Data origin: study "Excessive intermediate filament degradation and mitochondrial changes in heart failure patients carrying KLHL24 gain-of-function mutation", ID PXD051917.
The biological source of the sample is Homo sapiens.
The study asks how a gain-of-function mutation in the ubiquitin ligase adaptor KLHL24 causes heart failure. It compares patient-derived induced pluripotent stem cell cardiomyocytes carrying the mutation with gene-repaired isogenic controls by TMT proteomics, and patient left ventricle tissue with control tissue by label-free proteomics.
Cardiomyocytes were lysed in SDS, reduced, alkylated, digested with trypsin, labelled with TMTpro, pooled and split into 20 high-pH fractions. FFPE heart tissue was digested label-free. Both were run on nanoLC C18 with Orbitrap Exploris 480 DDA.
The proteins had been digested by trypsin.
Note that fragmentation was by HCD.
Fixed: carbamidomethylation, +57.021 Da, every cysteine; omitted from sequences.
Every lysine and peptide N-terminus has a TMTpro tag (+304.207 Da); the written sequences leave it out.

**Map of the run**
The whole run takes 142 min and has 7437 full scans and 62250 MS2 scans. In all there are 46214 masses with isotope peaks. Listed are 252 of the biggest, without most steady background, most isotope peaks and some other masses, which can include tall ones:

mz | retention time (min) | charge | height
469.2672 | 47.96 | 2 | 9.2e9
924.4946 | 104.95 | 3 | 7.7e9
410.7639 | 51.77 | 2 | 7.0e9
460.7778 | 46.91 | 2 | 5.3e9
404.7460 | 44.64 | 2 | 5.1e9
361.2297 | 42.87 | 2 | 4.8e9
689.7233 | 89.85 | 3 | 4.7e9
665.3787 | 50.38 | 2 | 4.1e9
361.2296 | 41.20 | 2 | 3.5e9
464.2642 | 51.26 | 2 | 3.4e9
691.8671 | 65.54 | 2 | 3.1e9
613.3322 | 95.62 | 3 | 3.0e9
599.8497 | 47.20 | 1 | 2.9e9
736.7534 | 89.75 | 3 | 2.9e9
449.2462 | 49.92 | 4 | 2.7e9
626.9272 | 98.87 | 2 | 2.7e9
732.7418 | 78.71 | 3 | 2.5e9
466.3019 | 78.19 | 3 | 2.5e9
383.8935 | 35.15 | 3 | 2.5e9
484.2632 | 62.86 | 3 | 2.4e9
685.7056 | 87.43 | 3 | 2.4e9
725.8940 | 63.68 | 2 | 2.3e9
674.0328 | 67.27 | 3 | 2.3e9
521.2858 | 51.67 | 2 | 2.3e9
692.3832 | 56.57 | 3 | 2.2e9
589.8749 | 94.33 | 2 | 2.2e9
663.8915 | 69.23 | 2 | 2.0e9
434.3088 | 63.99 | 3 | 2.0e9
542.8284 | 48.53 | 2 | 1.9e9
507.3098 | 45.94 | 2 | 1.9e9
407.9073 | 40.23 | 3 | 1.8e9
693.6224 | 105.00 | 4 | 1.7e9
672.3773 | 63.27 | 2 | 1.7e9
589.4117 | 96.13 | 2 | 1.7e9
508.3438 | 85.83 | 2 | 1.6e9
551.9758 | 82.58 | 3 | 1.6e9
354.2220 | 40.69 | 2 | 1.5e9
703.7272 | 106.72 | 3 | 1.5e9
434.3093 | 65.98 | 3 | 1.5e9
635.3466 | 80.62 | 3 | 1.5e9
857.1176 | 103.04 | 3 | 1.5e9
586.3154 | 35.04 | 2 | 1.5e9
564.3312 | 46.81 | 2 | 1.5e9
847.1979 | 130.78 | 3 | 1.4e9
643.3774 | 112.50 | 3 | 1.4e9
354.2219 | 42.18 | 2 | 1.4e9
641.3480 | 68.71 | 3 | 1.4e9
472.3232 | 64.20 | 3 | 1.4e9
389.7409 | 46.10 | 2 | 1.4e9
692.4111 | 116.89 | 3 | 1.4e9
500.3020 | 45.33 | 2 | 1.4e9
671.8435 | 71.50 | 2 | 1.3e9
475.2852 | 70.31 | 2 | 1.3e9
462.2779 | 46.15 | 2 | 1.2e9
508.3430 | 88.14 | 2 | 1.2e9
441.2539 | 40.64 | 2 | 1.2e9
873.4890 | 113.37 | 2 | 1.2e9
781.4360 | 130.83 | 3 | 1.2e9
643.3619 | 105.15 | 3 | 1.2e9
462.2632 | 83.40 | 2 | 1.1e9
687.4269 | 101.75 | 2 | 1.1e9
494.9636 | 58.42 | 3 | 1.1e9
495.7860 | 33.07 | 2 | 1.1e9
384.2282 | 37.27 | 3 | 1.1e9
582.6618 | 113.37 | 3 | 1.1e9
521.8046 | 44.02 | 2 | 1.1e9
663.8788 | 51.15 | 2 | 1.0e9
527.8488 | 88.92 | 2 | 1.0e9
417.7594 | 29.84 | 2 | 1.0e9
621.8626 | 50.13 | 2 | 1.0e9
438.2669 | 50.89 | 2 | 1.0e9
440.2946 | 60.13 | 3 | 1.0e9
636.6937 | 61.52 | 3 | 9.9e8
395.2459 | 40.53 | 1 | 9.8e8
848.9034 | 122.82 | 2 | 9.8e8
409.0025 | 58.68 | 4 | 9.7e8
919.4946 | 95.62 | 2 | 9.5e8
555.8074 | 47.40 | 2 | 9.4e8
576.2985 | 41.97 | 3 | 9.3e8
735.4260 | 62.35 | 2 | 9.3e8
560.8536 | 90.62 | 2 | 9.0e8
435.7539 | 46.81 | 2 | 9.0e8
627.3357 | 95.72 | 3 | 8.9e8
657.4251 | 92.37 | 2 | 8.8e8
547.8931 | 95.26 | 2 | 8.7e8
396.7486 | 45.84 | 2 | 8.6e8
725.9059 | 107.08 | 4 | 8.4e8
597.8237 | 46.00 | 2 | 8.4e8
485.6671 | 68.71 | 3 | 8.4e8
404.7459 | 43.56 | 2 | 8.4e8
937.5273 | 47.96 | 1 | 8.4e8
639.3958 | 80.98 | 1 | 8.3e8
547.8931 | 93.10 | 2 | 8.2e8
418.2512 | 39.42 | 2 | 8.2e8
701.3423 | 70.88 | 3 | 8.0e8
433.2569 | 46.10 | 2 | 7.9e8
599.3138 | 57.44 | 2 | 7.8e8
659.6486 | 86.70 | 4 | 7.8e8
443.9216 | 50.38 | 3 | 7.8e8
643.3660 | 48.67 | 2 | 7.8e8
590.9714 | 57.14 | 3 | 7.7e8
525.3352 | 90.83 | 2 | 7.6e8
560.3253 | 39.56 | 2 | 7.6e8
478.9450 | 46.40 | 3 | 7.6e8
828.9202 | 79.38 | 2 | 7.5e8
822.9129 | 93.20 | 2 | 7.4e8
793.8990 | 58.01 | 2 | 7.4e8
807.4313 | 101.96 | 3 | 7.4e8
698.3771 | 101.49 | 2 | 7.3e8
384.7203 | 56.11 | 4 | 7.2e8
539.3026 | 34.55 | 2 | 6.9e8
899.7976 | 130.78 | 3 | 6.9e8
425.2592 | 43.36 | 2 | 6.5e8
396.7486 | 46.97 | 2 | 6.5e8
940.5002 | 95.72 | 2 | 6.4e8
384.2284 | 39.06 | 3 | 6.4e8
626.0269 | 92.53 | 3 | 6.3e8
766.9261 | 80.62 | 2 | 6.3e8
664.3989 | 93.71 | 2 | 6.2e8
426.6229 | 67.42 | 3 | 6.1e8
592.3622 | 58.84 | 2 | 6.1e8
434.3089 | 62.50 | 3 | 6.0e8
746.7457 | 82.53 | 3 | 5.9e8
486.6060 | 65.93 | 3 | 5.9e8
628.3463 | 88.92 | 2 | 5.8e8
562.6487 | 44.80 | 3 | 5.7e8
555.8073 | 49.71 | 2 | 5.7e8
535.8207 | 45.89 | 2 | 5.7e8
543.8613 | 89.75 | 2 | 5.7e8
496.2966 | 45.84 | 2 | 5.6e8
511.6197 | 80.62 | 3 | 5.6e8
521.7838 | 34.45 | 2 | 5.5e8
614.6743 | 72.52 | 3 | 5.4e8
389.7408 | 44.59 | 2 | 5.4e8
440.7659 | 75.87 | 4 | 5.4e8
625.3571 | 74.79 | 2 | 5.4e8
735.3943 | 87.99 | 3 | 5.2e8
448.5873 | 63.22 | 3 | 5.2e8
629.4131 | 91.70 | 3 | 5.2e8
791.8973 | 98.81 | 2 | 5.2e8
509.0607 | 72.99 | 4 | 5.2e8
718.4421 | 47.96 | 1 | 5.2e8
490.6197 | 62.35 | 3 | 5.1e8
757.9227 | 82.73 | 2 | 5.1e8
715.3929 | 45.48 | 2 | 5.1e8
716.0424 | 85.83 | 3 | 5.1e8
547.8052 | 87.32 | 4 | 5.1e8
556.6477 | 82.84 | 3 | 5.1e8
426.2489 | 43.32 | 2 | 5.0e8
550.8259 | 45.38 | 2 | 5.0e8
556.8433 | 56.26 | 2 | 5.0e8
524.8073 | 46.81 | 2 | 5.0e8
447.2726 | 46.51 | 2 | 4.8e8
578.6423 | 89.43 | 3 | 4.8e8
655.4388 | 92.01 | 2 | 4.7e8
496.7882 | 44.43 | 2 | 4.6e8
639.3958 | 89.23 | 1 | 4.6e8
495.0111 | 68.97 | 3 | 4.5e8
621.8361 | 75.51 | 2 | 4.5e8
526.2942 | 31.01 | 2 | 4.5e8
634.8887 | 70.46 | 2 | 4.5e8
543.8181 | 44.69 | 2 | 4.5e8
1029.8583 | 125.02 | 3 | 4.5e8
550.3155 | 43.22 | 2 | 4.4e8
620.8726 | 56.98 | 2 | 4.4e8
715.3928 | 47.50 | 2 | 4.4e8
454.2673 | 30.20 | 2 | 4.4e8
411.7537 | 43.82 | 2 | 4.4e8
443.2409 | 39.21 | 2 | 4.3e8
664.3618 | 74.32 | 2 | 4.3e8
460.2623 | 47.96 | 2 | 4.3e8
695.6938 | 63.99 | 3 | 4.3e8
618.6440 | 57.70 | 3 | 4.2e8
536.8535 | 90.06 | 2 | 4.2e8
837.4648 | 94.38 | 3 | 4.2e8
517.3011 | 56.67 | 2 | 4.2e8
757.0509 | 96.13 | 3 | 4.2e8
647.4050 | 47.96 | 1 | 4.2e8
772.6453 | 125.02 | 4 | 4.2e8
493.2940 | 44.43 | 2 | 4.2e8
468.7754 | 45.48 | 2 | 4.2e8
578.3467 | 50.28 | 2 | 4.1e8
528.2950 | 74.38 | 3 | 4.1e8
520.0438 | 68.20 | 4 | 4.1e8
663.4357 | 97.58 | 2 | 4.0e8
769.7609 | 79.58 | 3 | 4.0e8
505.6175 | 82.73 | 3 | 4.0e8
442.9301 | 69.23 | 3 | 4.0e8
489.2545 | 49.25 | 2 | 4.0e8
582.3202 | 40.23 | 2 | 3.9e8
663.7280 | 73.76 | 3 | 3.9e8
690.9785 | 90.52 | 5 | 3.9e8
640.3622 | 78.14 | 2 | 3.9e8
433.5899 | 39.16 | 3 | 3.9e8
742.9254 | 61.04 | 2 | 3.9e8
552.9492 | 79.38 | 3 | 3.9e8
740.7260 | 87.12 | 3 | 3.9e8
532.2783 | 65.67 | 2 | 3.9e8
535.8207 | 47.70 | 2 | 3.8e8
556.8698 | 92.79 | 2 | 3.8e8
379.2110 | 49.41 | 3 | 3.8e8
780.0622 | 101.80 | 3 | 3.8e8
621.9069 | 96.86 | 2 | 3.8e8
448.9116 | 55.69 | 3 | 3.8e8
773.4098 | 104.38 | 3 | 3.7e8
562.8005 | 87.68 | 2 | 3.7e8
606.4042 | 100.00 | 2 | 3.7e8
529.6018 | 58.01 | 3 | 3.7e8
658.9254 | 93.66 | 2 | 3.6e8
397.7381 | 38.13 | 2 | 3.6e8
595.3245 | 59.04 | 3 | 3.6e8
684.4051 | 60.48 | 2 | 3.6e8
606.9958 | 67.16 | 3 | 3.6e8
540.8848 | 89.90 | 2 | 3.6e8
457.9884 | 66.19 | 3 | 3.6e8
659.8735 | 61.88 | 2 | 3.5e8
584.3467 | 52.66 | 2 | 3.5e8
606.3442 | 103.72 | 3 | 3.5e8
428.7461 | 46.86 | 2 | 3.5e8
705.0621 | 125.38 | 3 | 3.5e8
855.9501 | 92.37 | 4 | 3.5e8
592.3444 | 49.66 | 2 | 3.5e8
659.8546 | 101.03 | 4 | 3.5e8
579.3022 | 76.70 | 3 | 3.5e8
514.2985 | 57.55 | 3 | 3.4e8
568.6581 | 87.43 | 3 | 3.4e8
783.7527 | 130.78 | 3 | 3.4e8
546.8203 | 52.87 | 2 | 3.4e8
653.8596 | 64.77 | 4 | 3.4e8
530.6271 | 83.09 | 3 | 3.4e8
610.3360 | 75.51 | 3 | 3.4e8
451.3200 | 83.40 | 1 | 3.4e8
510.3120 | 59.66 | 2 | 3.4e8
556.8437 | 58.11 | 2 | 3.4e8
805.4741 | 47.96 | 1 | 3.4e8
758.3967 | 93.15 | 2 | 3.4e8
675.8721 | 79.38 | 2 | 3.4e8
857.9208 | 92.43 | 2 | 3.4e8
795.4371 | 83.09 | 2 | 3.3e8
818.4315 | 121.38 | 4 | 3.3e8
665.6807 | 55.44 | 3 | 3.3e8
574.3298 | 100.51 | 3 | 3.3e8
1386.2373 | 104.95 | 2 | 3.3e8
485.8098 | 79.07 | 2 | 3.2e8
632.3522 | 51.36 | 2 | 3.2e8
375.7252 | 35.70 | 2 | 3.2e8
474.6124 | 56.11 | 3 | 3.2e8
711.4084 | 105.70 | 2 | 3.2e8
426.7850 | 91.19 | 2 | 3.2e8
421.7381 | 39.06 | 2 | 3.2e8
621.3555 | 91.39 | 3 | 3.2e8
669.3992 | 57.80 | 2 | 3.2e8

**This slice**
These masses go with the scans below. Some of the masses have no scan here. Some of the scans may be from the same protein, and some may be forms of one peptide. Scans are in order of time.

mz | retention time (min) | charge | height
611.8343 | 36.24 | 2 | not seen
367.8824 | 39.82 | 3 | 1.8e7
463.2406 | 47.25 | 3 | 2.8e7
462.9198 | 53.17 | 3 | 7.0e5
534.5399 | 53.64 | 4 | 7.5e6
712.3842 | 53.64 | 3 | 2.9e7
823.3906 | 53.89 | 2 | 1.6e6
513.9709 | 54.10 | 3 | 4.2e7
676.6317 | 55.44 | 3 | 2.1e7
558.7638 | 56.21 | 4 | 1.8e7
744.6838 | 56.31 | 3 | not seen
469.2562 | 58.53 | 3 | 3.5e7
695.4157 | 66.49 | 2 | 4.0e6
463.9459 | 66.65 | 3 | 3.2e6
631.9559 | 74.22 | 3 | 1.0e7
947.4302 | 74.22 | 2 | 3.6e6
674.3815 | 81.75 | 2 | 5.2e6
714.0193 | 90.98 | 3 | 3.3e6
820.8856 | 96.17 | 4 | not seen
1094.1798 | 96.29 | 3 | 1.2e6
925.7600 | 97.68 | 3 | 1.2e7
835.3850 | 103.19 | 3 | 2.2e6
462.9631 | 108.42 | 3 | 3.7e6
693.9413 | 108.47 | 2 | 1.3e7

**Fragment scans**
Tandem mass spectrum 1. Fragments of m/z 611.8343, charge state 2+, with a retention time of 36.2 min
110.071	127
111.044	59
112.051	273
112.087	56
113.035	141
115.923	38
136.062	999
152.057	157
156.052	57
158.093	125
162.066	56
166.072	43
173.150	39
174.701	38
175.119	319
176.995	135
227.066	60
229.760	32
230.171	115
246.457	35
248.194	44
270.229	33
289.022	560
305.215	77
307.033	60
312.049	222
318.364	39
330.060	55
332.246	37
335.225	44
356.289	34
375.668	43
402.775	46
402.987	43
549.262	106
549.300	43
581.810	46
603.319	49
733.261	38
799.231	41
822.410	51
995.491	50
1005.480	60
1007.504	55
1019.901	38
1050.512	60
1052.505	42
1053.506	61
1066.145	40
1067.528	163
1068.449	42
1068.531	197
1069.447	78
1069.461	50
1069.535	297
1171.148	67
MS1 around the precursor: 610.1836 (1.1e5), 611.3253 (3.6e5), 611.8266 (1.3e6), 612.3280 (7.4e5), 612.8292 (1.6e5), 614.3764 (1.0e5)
Assignment: no peptide assigned

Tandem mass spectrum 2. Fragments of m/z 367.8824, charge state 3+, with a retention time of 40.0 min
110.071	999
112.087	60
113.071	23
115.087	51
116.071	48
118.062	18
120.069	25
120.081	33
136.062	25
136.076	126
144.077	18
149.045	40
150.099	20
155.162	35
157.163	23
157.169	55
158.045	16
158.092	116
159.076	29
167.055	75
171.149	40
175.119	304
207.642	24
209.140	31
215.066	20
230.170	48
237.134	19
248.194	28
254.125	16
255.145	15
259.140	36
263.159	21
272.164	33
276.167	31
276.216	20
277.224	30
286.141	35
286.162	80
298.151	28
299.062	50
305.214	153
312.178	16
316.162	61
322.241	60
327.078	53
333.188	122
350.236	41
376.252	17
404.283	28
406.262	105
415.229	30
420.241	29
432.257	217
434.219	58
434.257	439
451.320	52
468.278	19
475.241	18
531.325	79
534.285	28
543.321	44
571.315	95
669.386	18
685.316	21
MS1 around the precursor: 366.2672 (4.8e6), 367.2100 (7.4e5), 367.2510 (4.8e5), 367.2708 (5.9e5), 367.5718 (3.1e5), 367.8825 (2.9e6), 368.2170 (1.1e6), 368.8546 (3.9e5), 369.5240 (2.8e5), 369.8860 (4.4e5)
Assignment: EHVVGTR
Confidence: near certain
Not ruled out: none in contention
Protein: Laminin subunit beta-2 (LAMB2, P55268)
Fragment matches: 110.071 immonium H, 112.087 immonium R-NH3, 158.092 y1-NH3, 159.076 internal-GT, 175.119 y1, 209.140 internal-HV-CO, 237.134 internal-HV, 259.140 y2-NH3, 276.167 y2, 286.162 b2++, 305.214 tag ion, 316.162 y3-NH3, 333.188 y3, 406.262 a1, 415.229 y4-NH3, 432.257 y4, 434.257 b1, 531.325 y5, 543.321 a2, 571.315 b2

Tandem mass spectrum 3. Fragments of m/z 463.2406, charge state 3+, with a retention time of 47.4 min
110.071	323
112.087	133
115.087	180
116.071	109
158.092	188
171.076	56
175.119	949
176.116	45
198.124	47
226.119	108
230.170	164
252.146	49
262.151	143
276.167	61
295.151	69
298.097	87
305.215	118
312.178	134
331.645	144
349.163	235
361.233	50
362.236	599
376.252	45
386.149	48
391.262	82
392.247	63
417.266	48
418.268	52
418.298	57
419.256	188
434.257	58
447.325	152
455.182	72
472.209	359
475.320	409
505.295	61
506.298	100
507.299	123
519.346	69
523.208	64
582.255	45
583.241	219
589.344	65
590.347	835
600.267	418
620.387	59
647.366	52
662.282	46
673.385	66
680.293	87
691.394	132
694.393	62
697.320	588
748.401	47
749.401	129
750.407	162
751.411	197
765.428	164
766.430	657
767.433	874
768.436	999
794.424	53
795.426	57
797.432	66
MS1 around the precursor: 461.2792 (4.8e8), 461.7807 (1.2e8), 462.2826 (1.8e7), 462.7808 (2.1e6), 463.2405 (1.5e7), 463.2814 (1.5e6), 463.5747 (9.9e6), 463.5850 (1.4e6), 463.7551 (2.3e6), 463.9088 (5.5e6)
Assignment: GIDTPQCHR
Confidence: near certain
Not ruled out: none in contention
Protein: Laminin subunit beta-2 (LAMB2, P55268)
Fragment matches: 110.071 immonium H, 112.087 immonium R-NH3, 158.092 y1-NH3, 175.119 y1, 198.124 internal-PQ-CO, 226.119 internal-PQ, 295.151 y2-NH3, 298.097 internal-CH, 305.215 tag ion, 312.178 y2, 349.163 y5++, 362.236 b1, 386.149 internal-PQC, 447.325 a2, 455.182 y3-NH3, 472.209 y3, 475.320 b2, 523.208 internal-PQCH, 582.255 y4-H2O, 583.241 y4-NH3, 590.347 b3, 600.267 y4, 673.385 b4-H2O, 680.293 y5-NH3, 691.394 b4, 697.320 y5

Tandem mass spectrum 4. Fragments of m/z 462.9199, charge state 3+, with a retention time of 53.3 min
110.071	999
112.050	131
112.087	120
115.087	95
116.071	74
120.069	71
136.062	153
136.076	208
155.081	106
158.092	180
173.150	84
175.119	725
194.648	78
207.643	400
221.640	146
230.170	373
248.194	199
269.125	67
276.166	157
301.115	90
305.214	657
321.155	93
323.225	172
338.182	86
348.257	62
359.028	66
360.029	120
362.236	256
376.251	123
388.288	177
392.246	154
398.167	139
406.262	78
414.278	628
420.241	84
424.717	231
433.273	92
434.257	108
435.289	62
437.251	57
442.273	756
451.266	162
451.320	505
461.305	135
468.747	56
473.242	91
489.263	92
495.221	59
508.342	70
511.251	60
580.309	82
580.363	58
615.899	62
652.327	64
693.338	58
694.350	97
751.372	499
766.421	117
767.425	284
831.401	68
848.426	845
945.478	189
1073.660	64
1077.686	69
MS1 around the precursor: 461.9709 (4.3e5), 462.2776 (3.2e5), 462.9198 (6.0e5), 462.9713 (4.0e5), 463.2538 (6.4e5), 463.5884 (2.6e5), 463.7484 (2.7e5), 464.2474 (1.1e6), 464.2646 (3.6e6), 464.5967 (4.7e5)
Assignment: HPPGNEIYR
Confidence: near certain
Not ruled out: none in contention
Protein: Histone acetyltransferase KAT5 (KAT5, Q92993)
Fragment matches: 110.071 immonium H, 112.087 immonium R-NH3, 136.076 immonium Y, 155.081 internal-PG, 158.092 y1-NH3, 175.119 y1, 221.640 b1++, 269.125 internal-PGN, 301.115 internal-GNE, 305.214 tag ion, 321.155 y2-NH3, 338.182 y2, 398.167 internal-PGNE, 414.278 a1, 424.717 y7++, 442.273 b1, 451.266 y3, 468.747 b6++, 473.242 y8++, 495.221 internal-PPGNE, 511.251 internal-PGNEI, 580.309 y4, 694.350 y5, 751.372 y6, 831.401 y7-NH3, 848.426 y7, 945.478 y8

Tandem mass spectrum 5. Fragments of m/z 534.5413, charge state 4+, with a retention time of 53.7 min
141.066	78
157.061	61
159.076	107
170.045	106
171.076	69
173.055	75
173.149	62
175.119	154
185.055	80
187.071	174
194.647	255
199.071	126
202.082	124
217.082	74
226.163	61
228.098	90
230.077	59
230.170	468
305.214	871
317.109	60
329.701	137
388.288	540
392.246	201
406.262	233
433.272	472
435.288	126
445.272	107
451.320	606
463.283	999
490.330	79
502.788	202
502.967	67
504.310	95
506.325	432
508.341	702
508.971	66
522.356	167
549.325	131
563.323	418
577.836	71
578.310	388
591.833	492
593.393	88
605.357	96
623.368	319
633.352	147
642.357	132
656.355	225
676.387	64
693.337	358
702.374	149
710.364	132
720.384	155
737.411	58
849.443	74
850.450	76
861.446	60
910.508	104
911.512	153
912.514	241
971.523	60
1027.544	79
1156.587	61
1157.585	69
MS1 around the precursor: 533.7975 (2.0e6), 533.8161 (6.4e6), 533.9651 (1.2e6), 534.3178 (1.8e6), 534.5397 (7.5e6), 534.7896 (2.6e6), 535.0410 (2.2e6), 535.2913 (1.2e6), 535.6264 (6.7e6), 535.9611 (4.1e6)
Assignment: TGDDKGESNDGK
Confidence: near certain
Not ruled out: none in contention
Protein: Tyrosine-protein phosphatase non-receptor type 11 (PTPN11, Q06124)
Fragment matches: 159.076 internal-GE-CO, 173.055 internal-GD, 187.071 internal-GE, 199.071 internal-ES-H2O, 202.082 internal-SN, 217.082 internal-ES, 226.163 y1++, 230.077 internal-ND, 305.214 tag ion, 317.109 internal-SND, 406.262 b1, 435.288 a2, 445.272 b2-H2O, 451.320 y1, 463.283 b2, 490.330 y2-H2O, 508.341 y2, 563.323 b5++, 578.310 b3, 591.833 b6++, 605.357 y3-H2O, 623.368 y3, 656.355 b7++, 693.337 b4, 720.384 y4-NH3, 737.411 y4

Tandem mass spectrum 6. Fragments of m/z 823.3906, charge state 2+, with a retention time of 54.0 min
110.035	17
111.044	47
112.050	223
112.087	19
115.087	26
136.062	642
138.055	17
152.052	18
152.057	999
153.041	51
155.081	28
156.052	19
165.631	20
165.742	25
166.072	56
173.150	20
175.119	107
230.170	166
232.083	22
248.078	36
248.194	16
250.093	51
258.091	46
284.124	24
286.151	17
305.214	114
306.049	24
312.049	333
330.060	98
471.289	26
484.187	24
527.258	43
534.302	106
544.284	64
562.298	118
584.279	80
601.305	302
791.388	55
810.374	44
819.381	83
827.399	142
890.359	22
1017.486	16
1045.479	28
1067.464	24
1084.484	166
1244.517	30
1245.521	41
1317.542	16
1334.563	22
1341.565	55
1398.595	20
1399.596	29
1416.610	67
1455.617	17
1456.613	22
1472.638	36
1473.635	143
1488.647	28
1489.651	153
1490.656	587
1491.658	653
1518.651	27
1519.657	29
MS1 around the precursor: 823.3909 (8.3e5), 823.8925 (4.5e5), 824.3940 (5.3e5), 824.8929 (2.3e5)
Assignment: PCPCPEGPGSQR
Confidence: near certain
Not ruled out: none in contention
Protein: Laminin subunit beta-2 (LAMB2, P55268)
Fragment matches: 112.087 immonium R-NH3, 175.119 y1, 284.124 internal-PEG, 286.151 y2-NH3, 305.214 tag ion, 484.187 internal-PCPE, 527.258 y5-NH3, 534.302 a2, 544.284 y5, 562.298 b2, 584.279 y6-NH3, 601.305 y6, 791.388 a4, 810.374 y8-NH3, 819.381 b4, 827.399 y8, 1017.486 a6, 1045.479 b6, 1067.464 y10-NH3, 1084.484 y10, 1244.517 y11, 1245.521 y11 isotope

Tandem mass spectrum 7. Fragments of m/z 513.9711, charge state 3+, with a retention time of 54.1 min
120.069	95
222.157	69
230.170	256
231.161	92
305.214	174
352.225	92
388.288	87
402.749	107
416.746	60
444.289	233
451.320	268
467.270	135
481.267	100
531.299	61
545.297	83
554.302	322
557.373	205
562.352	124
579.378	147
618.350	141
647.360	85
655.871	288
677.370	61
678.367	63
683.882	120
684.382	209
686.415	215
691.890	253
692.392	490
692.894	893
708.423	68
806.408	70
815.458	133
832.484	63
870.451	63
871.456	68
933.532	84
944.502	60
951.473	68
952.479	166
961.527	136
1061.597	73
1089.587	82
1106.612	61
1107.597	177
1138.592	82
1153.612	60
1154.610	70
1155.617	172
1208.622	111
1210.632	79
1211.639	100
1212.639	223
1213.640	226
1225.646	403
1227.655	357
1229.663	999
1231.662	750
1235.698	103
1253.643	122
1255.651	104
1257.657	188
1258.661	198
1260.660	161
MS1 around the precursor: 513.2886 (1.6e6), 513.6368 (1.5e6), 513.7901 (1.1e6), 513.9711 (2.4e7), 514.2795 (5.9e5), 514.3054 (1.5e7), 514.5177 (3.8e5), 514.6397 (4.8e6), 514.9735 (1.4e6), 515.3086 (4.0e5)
Assignment: RIEEEQK
Confidence: very likely
Not ruled out: RLEEEQK - long shot
The I/L forms fit the peaks equally well.
Protein: Tyrosine-protein phosphatase non-receptor type 11 (PTPN11, Q06124) (or a close relative)
Fragment matches (top candidate): 231.161 b1++, 305.214 tag ion, 352.225 b3++, 416.746 b4++, 451.320 y1, 481.267 b5++, 531.299 y6-H2O++, 545.297 b6++, 557.373 b2-NH3, 562.352 y2-NH3, 579.378 y2, 686.415 b3-NH3, 708.423 y3, 815.458 b4-NH3, 832.484 b4, 933.532 a5, 944.502 b5-NH3, 961.527 b5, 1061.597 a6, 1089.587 b6

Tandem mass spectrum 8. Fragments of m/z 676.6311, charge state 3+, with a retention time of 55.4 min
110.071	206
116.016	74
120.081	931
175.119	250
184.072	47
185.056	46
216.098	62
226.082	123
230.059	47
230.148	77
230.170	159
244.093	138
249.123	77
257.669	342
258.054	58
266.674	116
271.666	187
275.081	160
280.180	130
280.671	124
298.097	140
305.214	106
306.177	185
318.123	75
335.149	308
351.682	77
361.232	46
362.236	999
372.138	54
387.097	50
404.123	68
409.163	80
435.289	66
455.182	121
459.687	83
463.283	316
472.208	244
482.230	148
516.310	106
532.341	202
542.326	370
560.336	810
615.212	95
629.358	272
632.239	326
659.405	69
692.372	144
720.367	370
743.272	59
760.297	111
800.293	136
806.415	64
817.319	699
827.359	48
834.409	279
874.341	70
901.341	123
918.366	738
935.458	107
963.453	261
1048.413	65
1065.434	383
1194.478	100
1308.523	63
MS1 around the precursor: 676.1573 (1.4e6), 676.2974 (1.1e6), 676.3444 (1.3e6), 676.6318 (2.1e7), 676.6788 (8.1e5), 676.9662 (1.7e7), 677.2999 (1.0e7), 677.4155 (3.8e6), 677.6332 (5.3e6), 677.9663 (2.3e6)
Assignment: GPTCNEFTGQCHCR
Confidence: near certain
Not ruled out: none in contention
Protein: Laminin subunit beta-2 (LAMB2, P55268)
Fragment matches: 110.071 immonium H, 120.081 immonium F, 175.119 y1, 216.098 internal-NE-CO, 226.082 internal-NE-H2O, 244.093 internal-NE, 249.123 internal-FT, 275.081 internal-CN, 298.097 internal-CH, 305.214 tag ion, 318.123 y2-NH3, 335.149 y2, 362.236 b1, 372.138 y5-NH3++, 404.123 internal-CNE, 409.163 y6++, 455.182 y3-NH3, 459.687 y7++, 472.208 y3, 532.341 a3, 542.326 b3-H2O, 560.336 b3, 615.212 y4-NH3, 632.239 y4, 692.372 a4, 720.367 b4, 743.272 y5-NH3, 760.297 y5, 800.293 y6-NH3, 806.415 a5, 817.319 y6, 834.409 b5, 901.341 y7-NH3, 918.366 y7, 935.458 a6, 963.453 b6, 1048.413 y8-NH3, 1065.434 y8, 1194.478 y9, 1308.523 y10

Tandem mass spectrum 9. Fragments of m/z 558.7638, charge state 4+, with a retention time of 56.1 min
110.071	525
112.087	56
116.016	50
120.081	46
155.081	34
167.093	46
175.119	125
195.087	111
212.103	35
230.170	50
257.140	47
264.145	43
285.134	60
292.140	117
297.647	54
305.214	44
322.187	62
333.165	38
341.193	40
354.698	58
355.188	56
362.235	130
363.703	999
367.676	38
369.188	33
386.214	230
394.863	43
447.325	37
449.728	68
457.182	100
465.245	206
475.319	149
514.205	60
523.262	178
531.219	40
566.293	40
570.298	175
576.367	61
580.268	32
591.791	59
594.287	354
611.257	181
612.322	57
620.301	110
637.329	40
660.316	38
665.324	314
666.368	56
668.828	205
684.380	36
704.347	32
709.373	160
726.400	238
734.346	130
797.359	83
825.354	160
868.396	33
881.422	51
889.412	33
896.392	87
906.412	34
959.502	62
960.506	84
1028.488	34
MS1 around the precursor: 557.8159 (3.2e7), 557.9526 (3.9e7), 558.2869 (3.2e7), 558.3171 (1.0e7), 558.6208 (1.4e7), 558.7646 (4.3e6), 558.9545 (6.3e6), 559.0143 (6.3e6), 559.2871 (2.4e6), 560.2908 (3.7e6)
Assignment: CEACAPGHFGDPSRPGGR
Confidence: near certain
Not ruled out: none in contention
Protein: Laminin subunit beta-2 (LAMB2, P55268)
Fragment matches: 110.071 immonium H, 112.087 immonium R-NH3, 120.081 immonium F, 155.081 internal-PG, 167.093 internal-GH-CO, 175.119 y1, 195.087 internal-GH, 212.103 internal-PGG, 257.140 internal-HF-CO, 285.134 internal-HF, 292.140 internal-PGH, 305.214 tag ion, 341.193 internal-PSR, 354.698 y7-H2O++, 355.188 y7-NH3++, 363.703 y7++, 369.188 y4-NH3, 386.214 y4, 394.863 y11+++, 449.728 y9++, 457.182 internal-HFGD, 465.245 b1, 523.262 y10++, 566.293 a2, 591.791 y11++, 594.287 b2, 611.257 internal-PGHFGD, 612.322 y6-NH3, 620.301 y12++, 637.329 a3, 660.316 y13-NH3++, 665.324 b3, 668.828 y13++, 704.347 y14++, 709.373 y7-NH3, 726.400 y7, 797.359 a4, 825.354 b4, 868.396 a5, 881.422 y9-NH3, 896.392 b5, 1028.488 y10-NH3

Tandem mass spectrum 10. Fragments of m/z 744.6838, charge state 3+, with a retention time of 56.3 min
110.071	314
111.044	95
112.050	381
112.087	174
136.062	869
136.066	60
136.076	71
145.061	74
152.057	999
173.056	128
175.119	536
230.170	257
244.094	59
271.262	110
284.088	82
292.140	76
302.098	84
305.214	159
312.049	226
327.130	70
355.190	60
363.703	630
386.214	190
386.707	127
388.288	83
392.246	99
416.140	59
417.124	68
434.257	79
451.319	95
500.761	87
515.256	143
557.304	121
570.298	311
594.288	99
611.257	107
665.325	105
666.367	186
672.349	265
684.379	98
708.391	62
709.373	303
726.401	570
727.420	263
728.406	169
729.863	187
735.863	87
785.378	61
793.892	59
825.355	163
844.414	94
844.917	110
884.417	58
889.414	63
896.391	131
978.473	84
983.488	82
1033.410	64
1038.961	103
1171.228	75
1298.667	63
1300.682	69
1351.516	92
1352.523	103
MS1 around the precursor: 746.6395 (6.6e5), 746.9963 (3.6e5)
The same neutral mass as scan 9, in a different charge state and at about the same time. Recurring here: scan 9's b2, b3, b4, b5, y1, y4, y7 and y7++.
Assignment: CEACAPGHFGDPSRPGGR
Confidence: very likely
Not ruled out: none in contention
Protein: Laminin subunit beta-2 (LAMB2, P55268)
Fragment matches: 110.071 immonium H, 112.087 immonium R-NH3, 175.119 y1, 292.140 internal-PGH, 305.214 tag ion, 355.190 y7-NH3++, 363.703 y7++, 386.214 y4, 594.288 b2, 611.257 internal-PGHFGD, 665.325 b3, 708.391 y7-H2O, 709.373 y7-NH3, 726.401 y7, 825.355 b4, 896.391 b5

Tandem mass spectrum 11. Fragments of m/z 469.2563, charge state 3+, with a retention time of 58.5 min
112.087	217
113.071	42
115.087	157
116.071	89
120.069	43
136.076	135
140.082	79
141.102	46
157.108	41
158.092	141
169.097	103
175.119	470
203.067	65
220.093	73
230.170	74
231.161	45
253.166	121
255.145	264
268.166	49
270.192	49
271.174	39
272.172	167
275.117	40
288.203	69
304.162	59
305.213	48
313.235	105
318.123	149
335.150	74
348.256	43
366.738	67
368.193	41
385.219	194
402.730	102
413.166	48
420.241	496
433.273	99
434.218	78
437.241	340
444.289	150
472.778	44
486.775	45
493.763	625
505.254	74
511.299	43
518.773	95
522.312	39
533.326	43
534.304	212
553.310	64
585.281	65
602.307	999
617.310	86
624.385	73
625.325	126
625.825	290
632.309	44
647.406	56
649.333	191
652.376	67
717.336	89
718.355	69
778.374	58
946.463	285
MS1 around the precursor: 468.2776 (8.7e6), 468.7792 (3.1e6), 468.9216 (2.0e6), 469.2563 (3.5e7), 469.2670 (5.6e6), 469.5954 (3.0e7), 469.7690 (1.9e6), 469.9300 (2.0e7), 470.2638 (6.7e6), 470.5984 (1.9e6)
Assignment: DLRDPAVCR
Confidence: near certain
Not ruled out: none in contention
Protein: Laminin subunit beta-2 (LAMB2, P55268)
Fragment matches: 112.087 immonium R-NH3, 141.102 internal-PA-CO, 157.108 y1-H2O, 158.092 y1-NH3, 169.097 internal-PA, 175.119 y1, 268.166 internal-PAV, 270.192 internal-LR, 305.213 tag ion, 318.123 y2-NH3, 335.150 y2, 385.219 internal-LRD, 402.730 b4++, 420.241 b1, 434.218 y3, 486.775 b6++, 493.763 y8++, 505.254 y4, 533.326 b2, 585.281 y5-NH3, 602.307 y5, 717.336 y6

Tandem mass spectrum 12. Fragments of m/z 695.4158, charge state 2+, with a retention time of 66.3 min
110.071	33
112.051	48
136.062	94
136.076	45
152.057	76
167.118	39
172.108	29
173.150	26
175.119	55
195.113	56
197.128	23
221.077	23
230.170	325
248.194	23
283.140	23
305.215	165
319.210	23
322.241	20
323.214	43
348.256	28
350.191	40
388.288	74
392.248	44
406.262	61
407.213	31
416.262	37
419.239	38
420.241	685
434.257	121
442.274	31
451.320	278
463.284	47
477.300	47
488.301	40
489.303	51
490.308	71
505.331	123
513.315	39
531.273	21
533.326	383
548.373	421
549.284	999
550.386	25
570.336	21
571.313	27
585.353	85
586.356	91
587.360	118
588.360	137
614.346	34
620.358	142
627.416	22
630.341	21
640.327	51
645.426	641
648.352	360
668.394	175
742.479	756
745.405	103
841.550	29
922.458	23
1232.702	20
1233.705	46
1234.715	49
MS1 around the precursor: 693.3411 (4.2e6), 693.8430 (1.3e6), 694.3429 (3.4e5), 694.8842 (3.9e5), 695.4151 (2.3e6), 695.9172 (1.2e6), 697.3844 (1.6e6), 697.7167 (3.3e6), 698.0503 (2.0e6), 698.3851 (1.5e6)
Assignment: EDVPPPK
Confidence: near certain
Not ruled out: none in contention
Protein: Coxsackievirus and adenovirus receptor (CXADR, P78310)
Fragment matches: 167.118 internal-PP-CO, 195.113 internal-PP, 197.128 internal-VP, 305.215 tag ion, 406.262 a1, 434.257 b1, 451.320 y1, 531.273 b2-H2O, 548.373 y2, 549.284 b2, 620.358 a3, 627.416 y3-H2O, 630.341 b3-H2O, 645.426 y3, 648.352 b3, 742.479 y4, 745.405 b4, 841.550 y5

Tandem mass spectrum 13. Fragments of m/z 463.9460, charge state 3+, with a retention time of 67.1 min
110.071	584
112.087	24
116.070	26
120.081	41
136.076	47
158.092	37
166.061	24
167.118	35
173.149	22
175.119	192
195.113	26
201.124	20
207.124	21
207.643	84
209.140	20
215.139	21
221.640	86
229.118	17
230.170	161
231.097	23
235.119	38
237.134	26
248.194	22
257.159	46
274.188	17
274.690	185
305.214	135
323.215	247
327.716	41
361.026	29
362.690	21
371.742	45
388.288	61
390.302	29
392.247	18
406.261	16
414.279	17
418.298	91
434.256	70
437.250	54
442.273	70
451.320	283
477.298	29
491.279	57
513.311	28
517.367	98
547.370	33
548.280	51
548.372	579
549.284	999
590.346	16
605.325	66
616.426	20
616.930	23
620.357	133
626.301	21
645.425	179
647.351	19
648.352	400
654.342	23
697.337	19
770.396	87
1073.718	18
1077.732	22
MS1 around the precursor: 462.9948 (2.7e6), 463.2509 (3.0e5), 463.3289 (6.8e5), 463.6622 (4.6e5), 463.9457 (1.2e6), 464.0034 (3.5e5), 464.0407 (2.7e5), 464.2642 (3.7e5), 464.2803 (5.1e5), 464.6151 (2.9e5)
Same neutral mass as scan 12, at another charge. The peaks in common include that scan's b1, b2, b3, y1, y2 and y3.
Assignment: EDVPPPK
Confidence: near certain
Not ruled out: none in contention
Protein: Coxsackievirus and adenovirus receptor (CXADR, P78310)
Fragment matches: 167.118 internal-PP-CO, 195.113 internal-PP, 274.690 y2++, 305.214 tag ion, 323.215 y3++, 371.742 y4++, 406.261 a1, 434.256 b1, 451.320 y1, 548.372 y2, 549.284 b2, 620.357 a3, 645.425 y3, 648.352 b3

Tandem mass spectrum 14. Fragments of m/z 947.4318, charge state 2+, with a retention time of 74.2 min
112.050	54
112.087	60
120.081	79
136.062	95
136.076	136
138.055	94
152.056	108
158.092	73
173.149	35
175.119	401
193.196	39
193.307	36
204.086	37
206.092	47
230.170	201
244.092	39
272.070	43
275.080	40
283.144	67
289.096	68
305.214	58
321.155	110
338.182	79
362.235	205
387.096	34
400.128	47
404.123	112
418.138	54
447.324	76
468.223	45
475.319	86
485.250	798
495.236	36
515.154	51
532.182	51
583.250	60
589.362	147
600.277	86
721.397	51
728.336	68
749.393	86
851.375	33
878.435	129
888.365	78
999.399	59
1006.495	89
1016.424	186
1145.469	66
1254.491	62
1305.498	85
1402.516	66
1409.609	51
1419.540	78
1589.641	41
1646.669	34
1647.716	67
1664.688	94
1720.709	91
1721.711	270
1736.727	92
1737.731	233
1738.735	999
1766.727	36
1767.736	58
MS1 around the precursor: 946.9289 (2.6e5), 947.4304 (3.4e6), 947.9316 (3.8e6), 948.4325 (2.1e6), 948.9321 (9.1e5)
Assignment: GLNCEQCQDFYR
Confidence: near certain
Not ruled out: none in contention
Protein: Laminin subunit beta-2 (LAMB2, P55268)
Fragment matches: 112.087 immonium R-NH3, 120.081 immonium F, 136.076 immonium Y, 158.092 y1-NH3, 175.119 y1, 244.092 internal-QD, 275.080 internal-NC, 289.096 internal-QC, 305.214 tag ion, 321.155 y2-NH3, 338.182 y2, 362.235 b1, 400.128 internal-CEQ-H2O, 404.123 internal-NCE, 418.138 internal-CEQ, 447.324 a2, 468.223 y3-NH3, 475.319 b2, 485.250 y3, 532.182 internal-NCEQ, 583.250 y4-NH3, 589.362 b3, 600.277 y4, 721.397 a4, 728.336 y5, 749.393 b4, 878.435 b5, 888.365 y6, 999.399 y7-NH3, 1006.495 b6, 1016.424 y7, 1145.469 y8, 1305.498 y9, 1402.516 y10-NH3, 1409.609 b9, 1419.540 y10

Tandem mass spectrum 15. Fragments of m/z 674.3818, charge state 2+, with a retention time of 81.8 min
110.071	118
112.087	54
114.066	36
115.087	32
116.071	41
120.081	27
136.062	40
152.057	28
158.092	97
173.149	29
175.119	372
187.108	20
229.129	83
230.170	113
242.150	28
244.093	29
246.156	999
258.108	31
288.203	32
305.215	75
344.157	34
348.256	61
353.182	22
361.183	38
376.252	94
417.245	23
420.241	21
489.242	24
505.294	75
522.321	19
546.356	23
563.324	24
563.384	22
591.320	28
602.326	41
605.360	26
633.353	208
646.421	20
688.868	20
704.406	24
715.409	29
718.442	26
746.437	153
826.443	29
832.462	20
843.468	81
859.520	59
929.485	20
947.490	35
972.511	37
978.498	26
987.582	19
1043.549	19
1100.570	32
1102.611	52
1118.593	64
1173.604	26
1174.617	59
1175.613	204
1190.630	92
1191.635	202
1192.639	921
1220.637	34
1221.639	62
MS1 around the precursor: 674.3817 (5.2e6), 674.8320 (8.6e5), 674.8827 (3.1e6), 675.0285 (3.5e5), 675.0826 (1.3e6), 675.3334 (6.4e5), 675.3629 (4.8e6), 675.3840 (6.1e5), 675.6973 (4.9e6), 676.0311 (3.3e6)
Assignment: AEQLLQDAR
Confidence: near certain
Not ruled out: none in contention
Protein: Laminin subunit beta-2 (LAMB2, P55268)
Fragment matches: 112.087 immonium R-NH3, 158.092 y1-NH3, 175.119 y1, 229.129 y2-NH3, 242.150 internal-QL, 244.093 internal-QD, 246.156 y2, 258.108 internal-EQ, 305.215 tag ion, 344.157 y3-NH3, 348.256 a1, 361.183 y3, 376.252 b1, 489.242 y4, 505.294 b2, 602.326 y5, 605.360 a3, 633.353 b3, 715.409 y6, 718.442 a4, 746.437 b4, 826.443 y7-NH3, 843.468 y7, 859.520 b5, 972.511 y8, 987.582 b6, 1102.611 b7

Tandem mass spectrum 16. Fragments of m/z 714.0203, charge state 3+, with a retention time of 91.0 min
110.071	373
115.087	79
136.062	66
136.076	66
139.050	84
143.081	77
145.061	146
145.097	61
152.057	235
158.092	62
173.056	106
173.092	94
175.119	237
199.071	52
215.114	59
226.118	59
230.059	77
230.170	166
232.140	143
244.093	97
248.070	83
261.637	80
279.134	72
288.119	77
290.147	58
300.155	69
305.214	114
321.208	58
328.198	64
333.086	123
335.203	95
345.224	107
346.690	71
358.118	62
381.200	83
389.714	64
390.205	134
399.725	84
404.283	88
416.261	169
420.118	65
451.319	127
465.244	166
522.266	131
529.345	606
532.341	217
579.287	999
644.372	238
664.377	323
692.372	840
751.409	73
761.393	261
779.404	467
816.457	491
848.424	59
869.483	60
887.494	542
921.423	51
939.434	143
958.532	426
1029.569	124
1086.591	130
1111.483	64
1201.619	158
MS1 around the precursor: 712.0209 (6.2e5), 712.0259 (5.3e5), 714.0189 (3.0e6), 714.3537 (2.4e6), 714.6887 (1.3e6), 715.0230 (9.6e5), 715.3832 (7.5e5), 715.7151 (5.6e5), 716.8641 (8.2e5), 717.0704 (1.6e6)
Assignment: CGGLSCN[Deamidated]GAAATADLALGR
Confidence: near certain
Not ruled out: none in contention
Protein: Laminin subunit beta-2 (LAMB2, P55268)
Fragment matches: 115.087 internal-AA-CO, 143.081 internal-AA, 145.061 internal-N[Deamidated]G-CO, 145.097 internal-AT-CO, 158.092 y1-NH3, 173.056 internal-N[Deamidated]G, 173.092 internal-AT, 175.119 y1, 215.114 y2-NH3, 230.059 internal-SC-H2O, 232.140 y2, 244.093 internal-N[Deamidated]GA, 248.070 internal-SC, 288.119 internal-TAD, 300.155 internal-ADL, 305.214 tag ion, 328.198 y3-NH3, 333.086 internal-CN[Deamidated]G, 345.224 y3, 399.725 y8-H2O++, 416.261 y4, 420.118 internal-SCN[Deamidated]G, 465.244 b1, 522.266 b2, 529.345 y5, 579.287 b3, 644.372 y6, 664.377 a4, 692.372 b4, 751.409 a5, 761.393 b5-H2O, 779.404 b5, 816.457 y8, 869.483 y9-H2O, 887.494 y9, 921.423 b6-H2O, 939.434 b6, 958.532 y10, 1029.569 y11, 1086.591 y12, 1111.483 b8, 1201.619 y13

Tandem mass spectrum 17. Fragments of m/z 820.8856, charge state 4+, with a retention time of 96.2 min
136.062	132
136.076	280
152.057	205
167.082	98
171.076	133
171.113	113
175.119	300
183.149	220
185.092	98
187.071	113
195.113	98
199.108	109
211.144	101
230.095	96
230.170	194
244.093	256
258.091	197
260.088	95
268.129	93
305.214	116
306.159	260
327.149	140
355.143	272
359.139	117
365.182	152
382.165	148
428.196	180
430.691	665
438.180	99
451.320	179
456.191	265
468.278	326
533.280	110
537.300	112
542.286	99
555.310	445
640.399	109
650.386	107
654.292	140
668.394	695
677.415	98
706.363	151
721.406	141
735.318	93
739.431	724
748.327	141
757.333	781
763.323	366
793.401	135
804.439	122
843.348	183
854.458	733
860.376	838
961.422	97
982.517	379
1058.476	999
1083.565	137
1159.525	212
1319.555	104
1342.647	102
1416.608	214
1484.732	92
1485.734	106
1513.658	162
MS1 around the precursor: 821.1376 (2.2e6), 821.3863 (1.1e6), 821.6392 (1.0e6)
Assignment: YSLADQTSGDQSPLPPCTPTPPCAEMR
Confidence: near certain
Not ruled out: none in contention
Protein: Tyrosine-protein phosphatase non-receptor type 11 (PTPN11, Q06124)
Fragment matches: 136.076 immonium Y, 167.082 internal-SP-H2O, 171.113 internal-TP-CO, 175.119 y1, 183.149 internal-PL-CO, 185.092 internal-SP, 187.071 internal-AD, 195.113 internal-PP, 199.108 internal-TP, 211.144 internal-PL, 230.095 internal-PC-CO, 244.093 internal-DQ, 258.091 internal-PC, 260.088 internal-SGD, 305.214 tag ion, 306.159 y2, 355.143 internal-PPC, 359.139 internal-PCT, 382.165 y6++, 430.691 y7++, 456.191 internal-PPCT, 468.278 b1, 537.300 b2-H2O, 555.310 b2, 640.399 a3, 650.386 b3-H2O, 654.292 internal-PPCTPT, 668.394 b3, 739.431 b4, 748.327 y13-H2O++, 757.333 y13++, 763.323 y6, 843.348 y7-NH3, 854.458 b5, 860.376 y7, 961.422 y8, 982.517 b6, 1058.476 y9, 1083.565 b7, 1159.525 y10, 1319.555 y11, 1342.647 b10, 1416.608 y12, 1513.658 y13

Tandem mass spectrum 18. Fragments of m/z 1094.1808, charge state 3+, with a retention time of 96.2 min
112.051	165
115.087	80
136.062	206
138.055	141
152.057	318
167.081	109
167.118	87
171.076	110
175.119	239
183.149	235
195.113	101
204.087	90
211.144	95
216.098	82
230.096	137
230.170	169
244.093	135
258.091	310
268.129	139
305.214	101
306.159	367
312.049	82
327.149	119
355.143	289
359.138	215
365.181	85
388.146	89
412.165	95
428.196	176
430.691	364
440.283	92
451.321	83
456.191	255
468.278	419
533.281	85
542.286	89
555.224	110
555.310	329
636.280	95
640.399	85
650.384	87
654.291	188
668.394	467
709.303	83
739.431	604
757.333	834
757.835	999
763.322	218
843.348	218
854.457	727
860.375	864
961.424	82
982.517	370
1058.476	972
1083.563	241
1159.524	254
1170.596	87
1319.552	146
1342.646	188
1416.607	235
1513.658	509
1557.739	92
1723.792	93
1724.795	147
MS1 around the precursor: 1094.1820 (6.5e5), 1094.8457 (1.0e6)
The same neutral mass as scan 17, in a different charge state and at about the same time. Shared peaks include scan 17's y7++, y8, y9, y10, y11, y12, y13 and y13++.
Assignment: YSLADQTSGDQSPLPPCTPTPPCAEMR
Confidence: near certain
Not ruled out: none in contention
Protein: Tyrosine-protein phosphatase non-receptor type 11 (PTPN11, Q06124)
Fragment matches: 167.118 internal-PP-CO, 175.119 y1, 183.149 internal-PL-CO, 195.113 internal-PP, 211.144 internal-PL, 216.098 internal-QS, 230.096 internal-PC-CO, 244.093 internal-DQ, 258.091 internal-PC, 305.214 tag ion, 306.159 y2, 355.143 internal-PPC, 359.138 internal-PCT, 388.146 internal-SGDQ, 430.691 y7++, 440.283 a1, 456.191 internal-PPCT, 468.278 b1, 555.224 internal-PPCAE, 555.310 b2, 640.399 a3, 650.384 b3-H2O, 654.291 internal-PPCTPT, 668.394 b3, 739.431 b4, 757.333 y13++, 757.835 y13++ isotope, 763.322 y6, 843.348 y7-NH3, 854.457 b5, 860.375 y7, 961.424 y8, 982.517 b6, 1058.476 y9, 1083.563 b7, 1159.524 y10, 1170.596 b8, 1319.552 y11, 1342.646 b10, 1416.607 y12, 1513.658 y13, 1557.739 b12, 1723.792 y15, 1724.795 y15 isotope

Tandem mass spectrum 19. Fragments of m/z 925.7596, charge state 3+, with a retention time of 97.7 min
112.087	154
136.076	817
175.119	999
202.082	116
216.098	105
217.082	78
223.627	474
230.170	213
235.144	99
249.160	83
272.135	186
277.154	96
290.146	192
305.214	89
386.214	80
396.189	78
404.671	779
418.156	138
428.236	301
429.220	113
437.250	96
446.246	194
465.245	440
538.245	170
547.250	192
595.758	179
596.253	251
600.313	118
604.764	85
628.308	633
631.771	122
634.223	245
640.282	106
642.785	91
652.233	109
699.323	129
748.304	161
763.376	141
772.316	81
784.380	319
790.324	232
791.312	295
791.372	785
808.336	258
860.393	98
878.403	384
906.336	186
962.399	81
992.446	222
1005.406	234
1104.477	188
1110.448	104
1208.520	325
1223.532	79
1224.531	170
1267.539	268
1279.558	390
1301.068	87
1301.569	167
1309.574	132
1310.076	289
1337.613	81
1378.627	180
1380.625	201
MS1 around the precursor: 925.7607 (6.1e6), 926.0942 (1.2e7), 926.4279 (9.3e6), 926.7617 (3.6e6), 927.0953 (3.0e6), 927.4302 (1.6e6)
Assignment: CYYSNTDAVIYVVDSCDRDR
Confidence: near certain
Not ruled out: none in contention
Protein: ADP-ribosylation factor-like protein 1 (ARL1, P40616)
Fragment matches: 112.087 immonium R-NH3, 136.076 immonium Y, 175.119 y1, 202.082 internal-SN, 216.098 internal-NT, 217.082 internal-TD, 223.627 y3++, 249.160 internal-IY-CO, 272.135 y2-H2O, 277.154 internal-IY, 290.146 y2, 305.214 tag ion, 404.671 y6++, 418.156 internal-SNTD, 428.236 y3-H2O, 429.220 y3-NH3, 437.250 a1, 446.246 y3, 465.245 b1, 600.313 a2, 628.308 b2, 642.785 y10++, 699.323 y11++, 763.376 a3, 784.380 y13++, 790.324 y6-H2O, 791.312 y6-NH3, 791.372 b3, 808.336 y6, 860.393 b4-H2O, 878.403 b4, 906.336 y7-NH3, 992.446 b5, 1005.406 y8-NH3, 1104.477 y9-NH3, 1208.520 b7, 1267.539 y10-NH3, 1279.558 b8, 1378.627 b9, 1380.625 y11-NH3

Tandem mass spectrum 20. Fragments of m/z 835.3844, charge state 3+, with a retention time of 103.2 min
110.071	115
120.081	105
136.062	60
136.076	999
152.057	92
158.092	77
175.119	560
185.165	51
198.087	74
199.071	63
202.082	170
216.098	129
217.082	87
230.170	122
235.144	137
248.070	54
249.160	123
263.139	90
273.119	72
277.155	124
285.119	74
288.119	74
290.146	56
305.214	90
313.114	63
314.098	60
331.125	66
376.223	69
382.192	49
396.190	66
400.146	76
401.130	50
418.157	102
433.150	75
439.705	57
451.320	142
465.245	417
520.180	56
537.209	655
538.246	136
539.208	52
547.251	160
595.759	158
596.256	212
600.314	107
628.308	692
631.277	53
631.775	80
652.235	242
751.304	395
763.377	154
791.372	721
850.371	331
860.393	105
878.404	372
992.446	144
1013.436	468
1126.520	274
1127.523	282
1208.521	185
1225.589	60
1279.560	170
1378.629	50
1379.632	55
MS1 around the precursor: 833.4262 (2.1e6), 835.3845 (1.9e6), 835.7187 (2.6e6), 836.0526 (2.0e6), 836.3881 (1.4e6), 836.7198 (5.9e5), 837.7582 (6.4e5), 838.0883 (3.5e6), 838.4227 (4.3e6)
Relative to scan 19, the neutral mass is about 271.13 Da lighter. Recurring here: scan 19's b3, b4, b5, b7, b8, b9, y1 and y2. Moved by the same mass: that scan's y6 to 537.209 (y4 here).
Assignment: CYYSNTDAVIYVVDSCDR
Confidence: near certain
Not ruled out: none in contention
Protein: ADP-ribosylation factor-like protein 1 (ARL1, P40616)
Fragment matches: 136.076 immonium Y, 158.092 y1-NH3, 175.119 y1, 198.087 internal-NT-H2O, 199.071 internal-TD-H2O, 202.082 internal-SN, 216.098 internal-NT, 217.082 internal-TD, 235.144 internal-YV-CO, 248.070 internal-SC, 249.160 internal-IY-CO, 263.139 internal-YV, 273.119 y2-NH3, 277.155 internal-IY, 288.119 internal-TDA, 290.146 y2, 305.214 tag ion, 313.114 internal-NTD-H2O, 331.125 internal-NTD, 376.223 internal-VIY, 418.157 internal-SNTD, 433.150 y3-NH3, 465.245 b1, 520.180 y4-NH3, 537.209 y4, 600.314 a2, 628.308 b2, 652.235 y5, 751.304 y6, 763.377 a3, 791.372 b3, 850.371 y7, 860.393 b4-H2O, 878.404 b4, 992.446 b5, 1013.436 y8, 1126.520 y9, 1127.523 y9 isotope, 1208.521 b7, 1225.589 y10, 1279.560 b8, 1378.629 b9, 1379.632 b9 isotope

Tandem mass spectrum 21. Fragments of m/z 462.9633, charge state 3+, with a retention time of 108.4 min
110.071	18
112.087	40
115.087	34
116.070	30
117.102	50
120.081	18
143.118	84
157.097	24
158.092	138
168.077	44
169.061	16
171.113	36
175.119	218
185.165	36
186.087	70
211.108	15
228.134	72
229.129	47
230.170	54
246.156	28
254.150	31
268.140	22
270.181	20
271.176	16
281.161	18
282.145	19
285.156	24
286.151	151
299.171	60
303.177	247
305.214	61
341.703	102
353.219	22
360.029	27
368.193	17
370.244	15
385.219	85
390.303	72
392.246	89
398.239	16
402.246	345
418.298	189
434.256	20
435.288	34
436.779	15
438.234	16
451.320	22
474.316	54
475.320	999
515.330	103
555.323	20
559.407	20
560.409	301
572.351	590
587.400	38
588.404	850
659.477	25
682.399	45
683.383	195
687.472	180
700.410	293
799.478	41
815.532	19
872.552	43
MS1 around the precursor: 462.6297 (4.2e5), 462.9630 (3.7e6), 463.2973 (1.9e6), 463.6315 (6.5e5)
Assignment: LGIVQGIVGAR
Confidence: near certain
Not ruled out: none in contention
Protein: Laminin subunit beta-2 (LAMB2, P55268)
Fragment matches: 112.087 immonium R-NH3, 143.118 internal-GI-CO, 157.097 internal-VG, 158.092 y1-NH3, 171.113 internal-GI, 175.119 y1, 186.087 internal-QG, 228.134 internal-VQ, 229.129 y2-NH3, 246.156 y2, 270.181 internal-GIV, 285.156 internal-VQG, 286.151 y3-NH3, 299.171 internal-QGI, 303.177 y3, 305.214 tag ion, 385.219 y4-NH3, 390.303 a1, 398.239 internal-GIVQ, 402.246 y4, 418.298 b1, 475.320 b2, 515.330 y5, 555.323 y6-NH3, 560.409 a3, 572.351 y6, 588.404 b3, 659.477 a4, 683.383 y7-NH3, 687.472 b4, 700.410 y7, 799.478 y8, 815.532 b5, 872.552 b6

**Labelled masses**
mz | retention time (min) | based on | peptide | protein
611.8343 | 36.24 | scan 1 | unknown | -
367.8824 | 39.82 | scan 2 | EHVVGTR | LAMB2
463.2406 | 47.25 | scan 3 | GIDTPQCHR | LAMB2
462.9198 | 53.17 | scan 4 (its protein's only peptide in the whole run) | HPPGNEIYR | KAT5 (rests on one peptide)
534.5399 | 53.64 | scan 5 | TGDDKGESNDGK | PTPN11
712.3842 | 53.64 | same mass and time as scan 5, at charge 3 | TGDDKGESNDGK | PTPN11
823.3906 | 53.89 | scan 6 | PCPCPEGPGSQR | LAMB2
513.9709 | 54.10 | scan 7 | RIEEEQK | PTPN11 (or a close relative)
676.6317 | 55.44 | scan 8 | GPTCNEFTGQCHCR | LAMB2
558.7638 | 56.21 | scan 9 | CEACAPGHFGDPSRPGGR | LAMB2
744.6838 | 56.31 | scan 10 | CEACAPGHFGDPSRPGGR | LAMB2
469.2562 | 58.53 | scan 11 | DLRDPAVCR | LAMB2
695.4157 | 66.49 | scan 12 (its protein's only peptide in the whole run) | EDVPPPK | CXADR (rests on one peptide)
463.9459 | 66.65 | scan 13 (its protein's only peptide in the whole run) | EDVPPPK | CXADR (rests on one peptide)
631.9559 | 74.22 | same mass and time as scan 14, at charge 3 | GLNCEQCQDFYR | LAMB2
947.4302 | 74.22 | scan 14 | GLNCEQCQDFYR | LAMB2
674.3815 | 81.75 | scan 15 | AEQLLQDAR | LAMB2
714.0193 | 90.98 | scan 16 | CGGLSCN[Deamidated]GAAATADLALGR | LAMB2
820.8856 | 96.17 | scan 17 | YSLADQTSGDQSPLPPCTPTPPCAEMR | PTPN11
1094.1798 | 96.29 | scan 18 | YSLADQTSGDQSPLPPCTPTPPCAEMR | PTPN11
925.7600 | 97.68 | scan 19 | CYYSNTDAVIYVVDSCDRDR | ARL1
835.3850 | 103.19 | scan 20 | CYYSNTDAVIYVVDSCDR | ARL1
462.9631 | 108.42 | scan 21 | LGIVQGIVGAR | LAMB2
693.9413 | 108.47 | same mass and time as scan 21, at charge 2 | LGIVQGIVGAR | LAMB2

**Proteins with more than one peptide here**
- Scans 2, 3, 6, 8, 9, 10, 11, 14, 15, 16 and 21: 10 peptides of Laminin subunit beta-2 (LAMB2, P55268). These scans cover residues 318-329, 400-408, 442-448, 926-937, 965-982, 1104-1117, 1149-1157, 1238-1248, 1437-1455 and 1583-1591 of its 1798 residues.
- Scans 5, 7, 17 and 18: 3 peptides of Tyrosine-protein phosphatase non-receptor type 11 (PTPN11, Q06124). These scans cover residues 153-164, 528-534 and 547-573 of its 593 residues. 1 of the peptides could also come from a close relative.
- Scans 19 and 20: 2 peptides of ADP-ribosylation factor-like protein 1 (ARL1, P40616). These scans cover residues 80-99 of its 181 residues.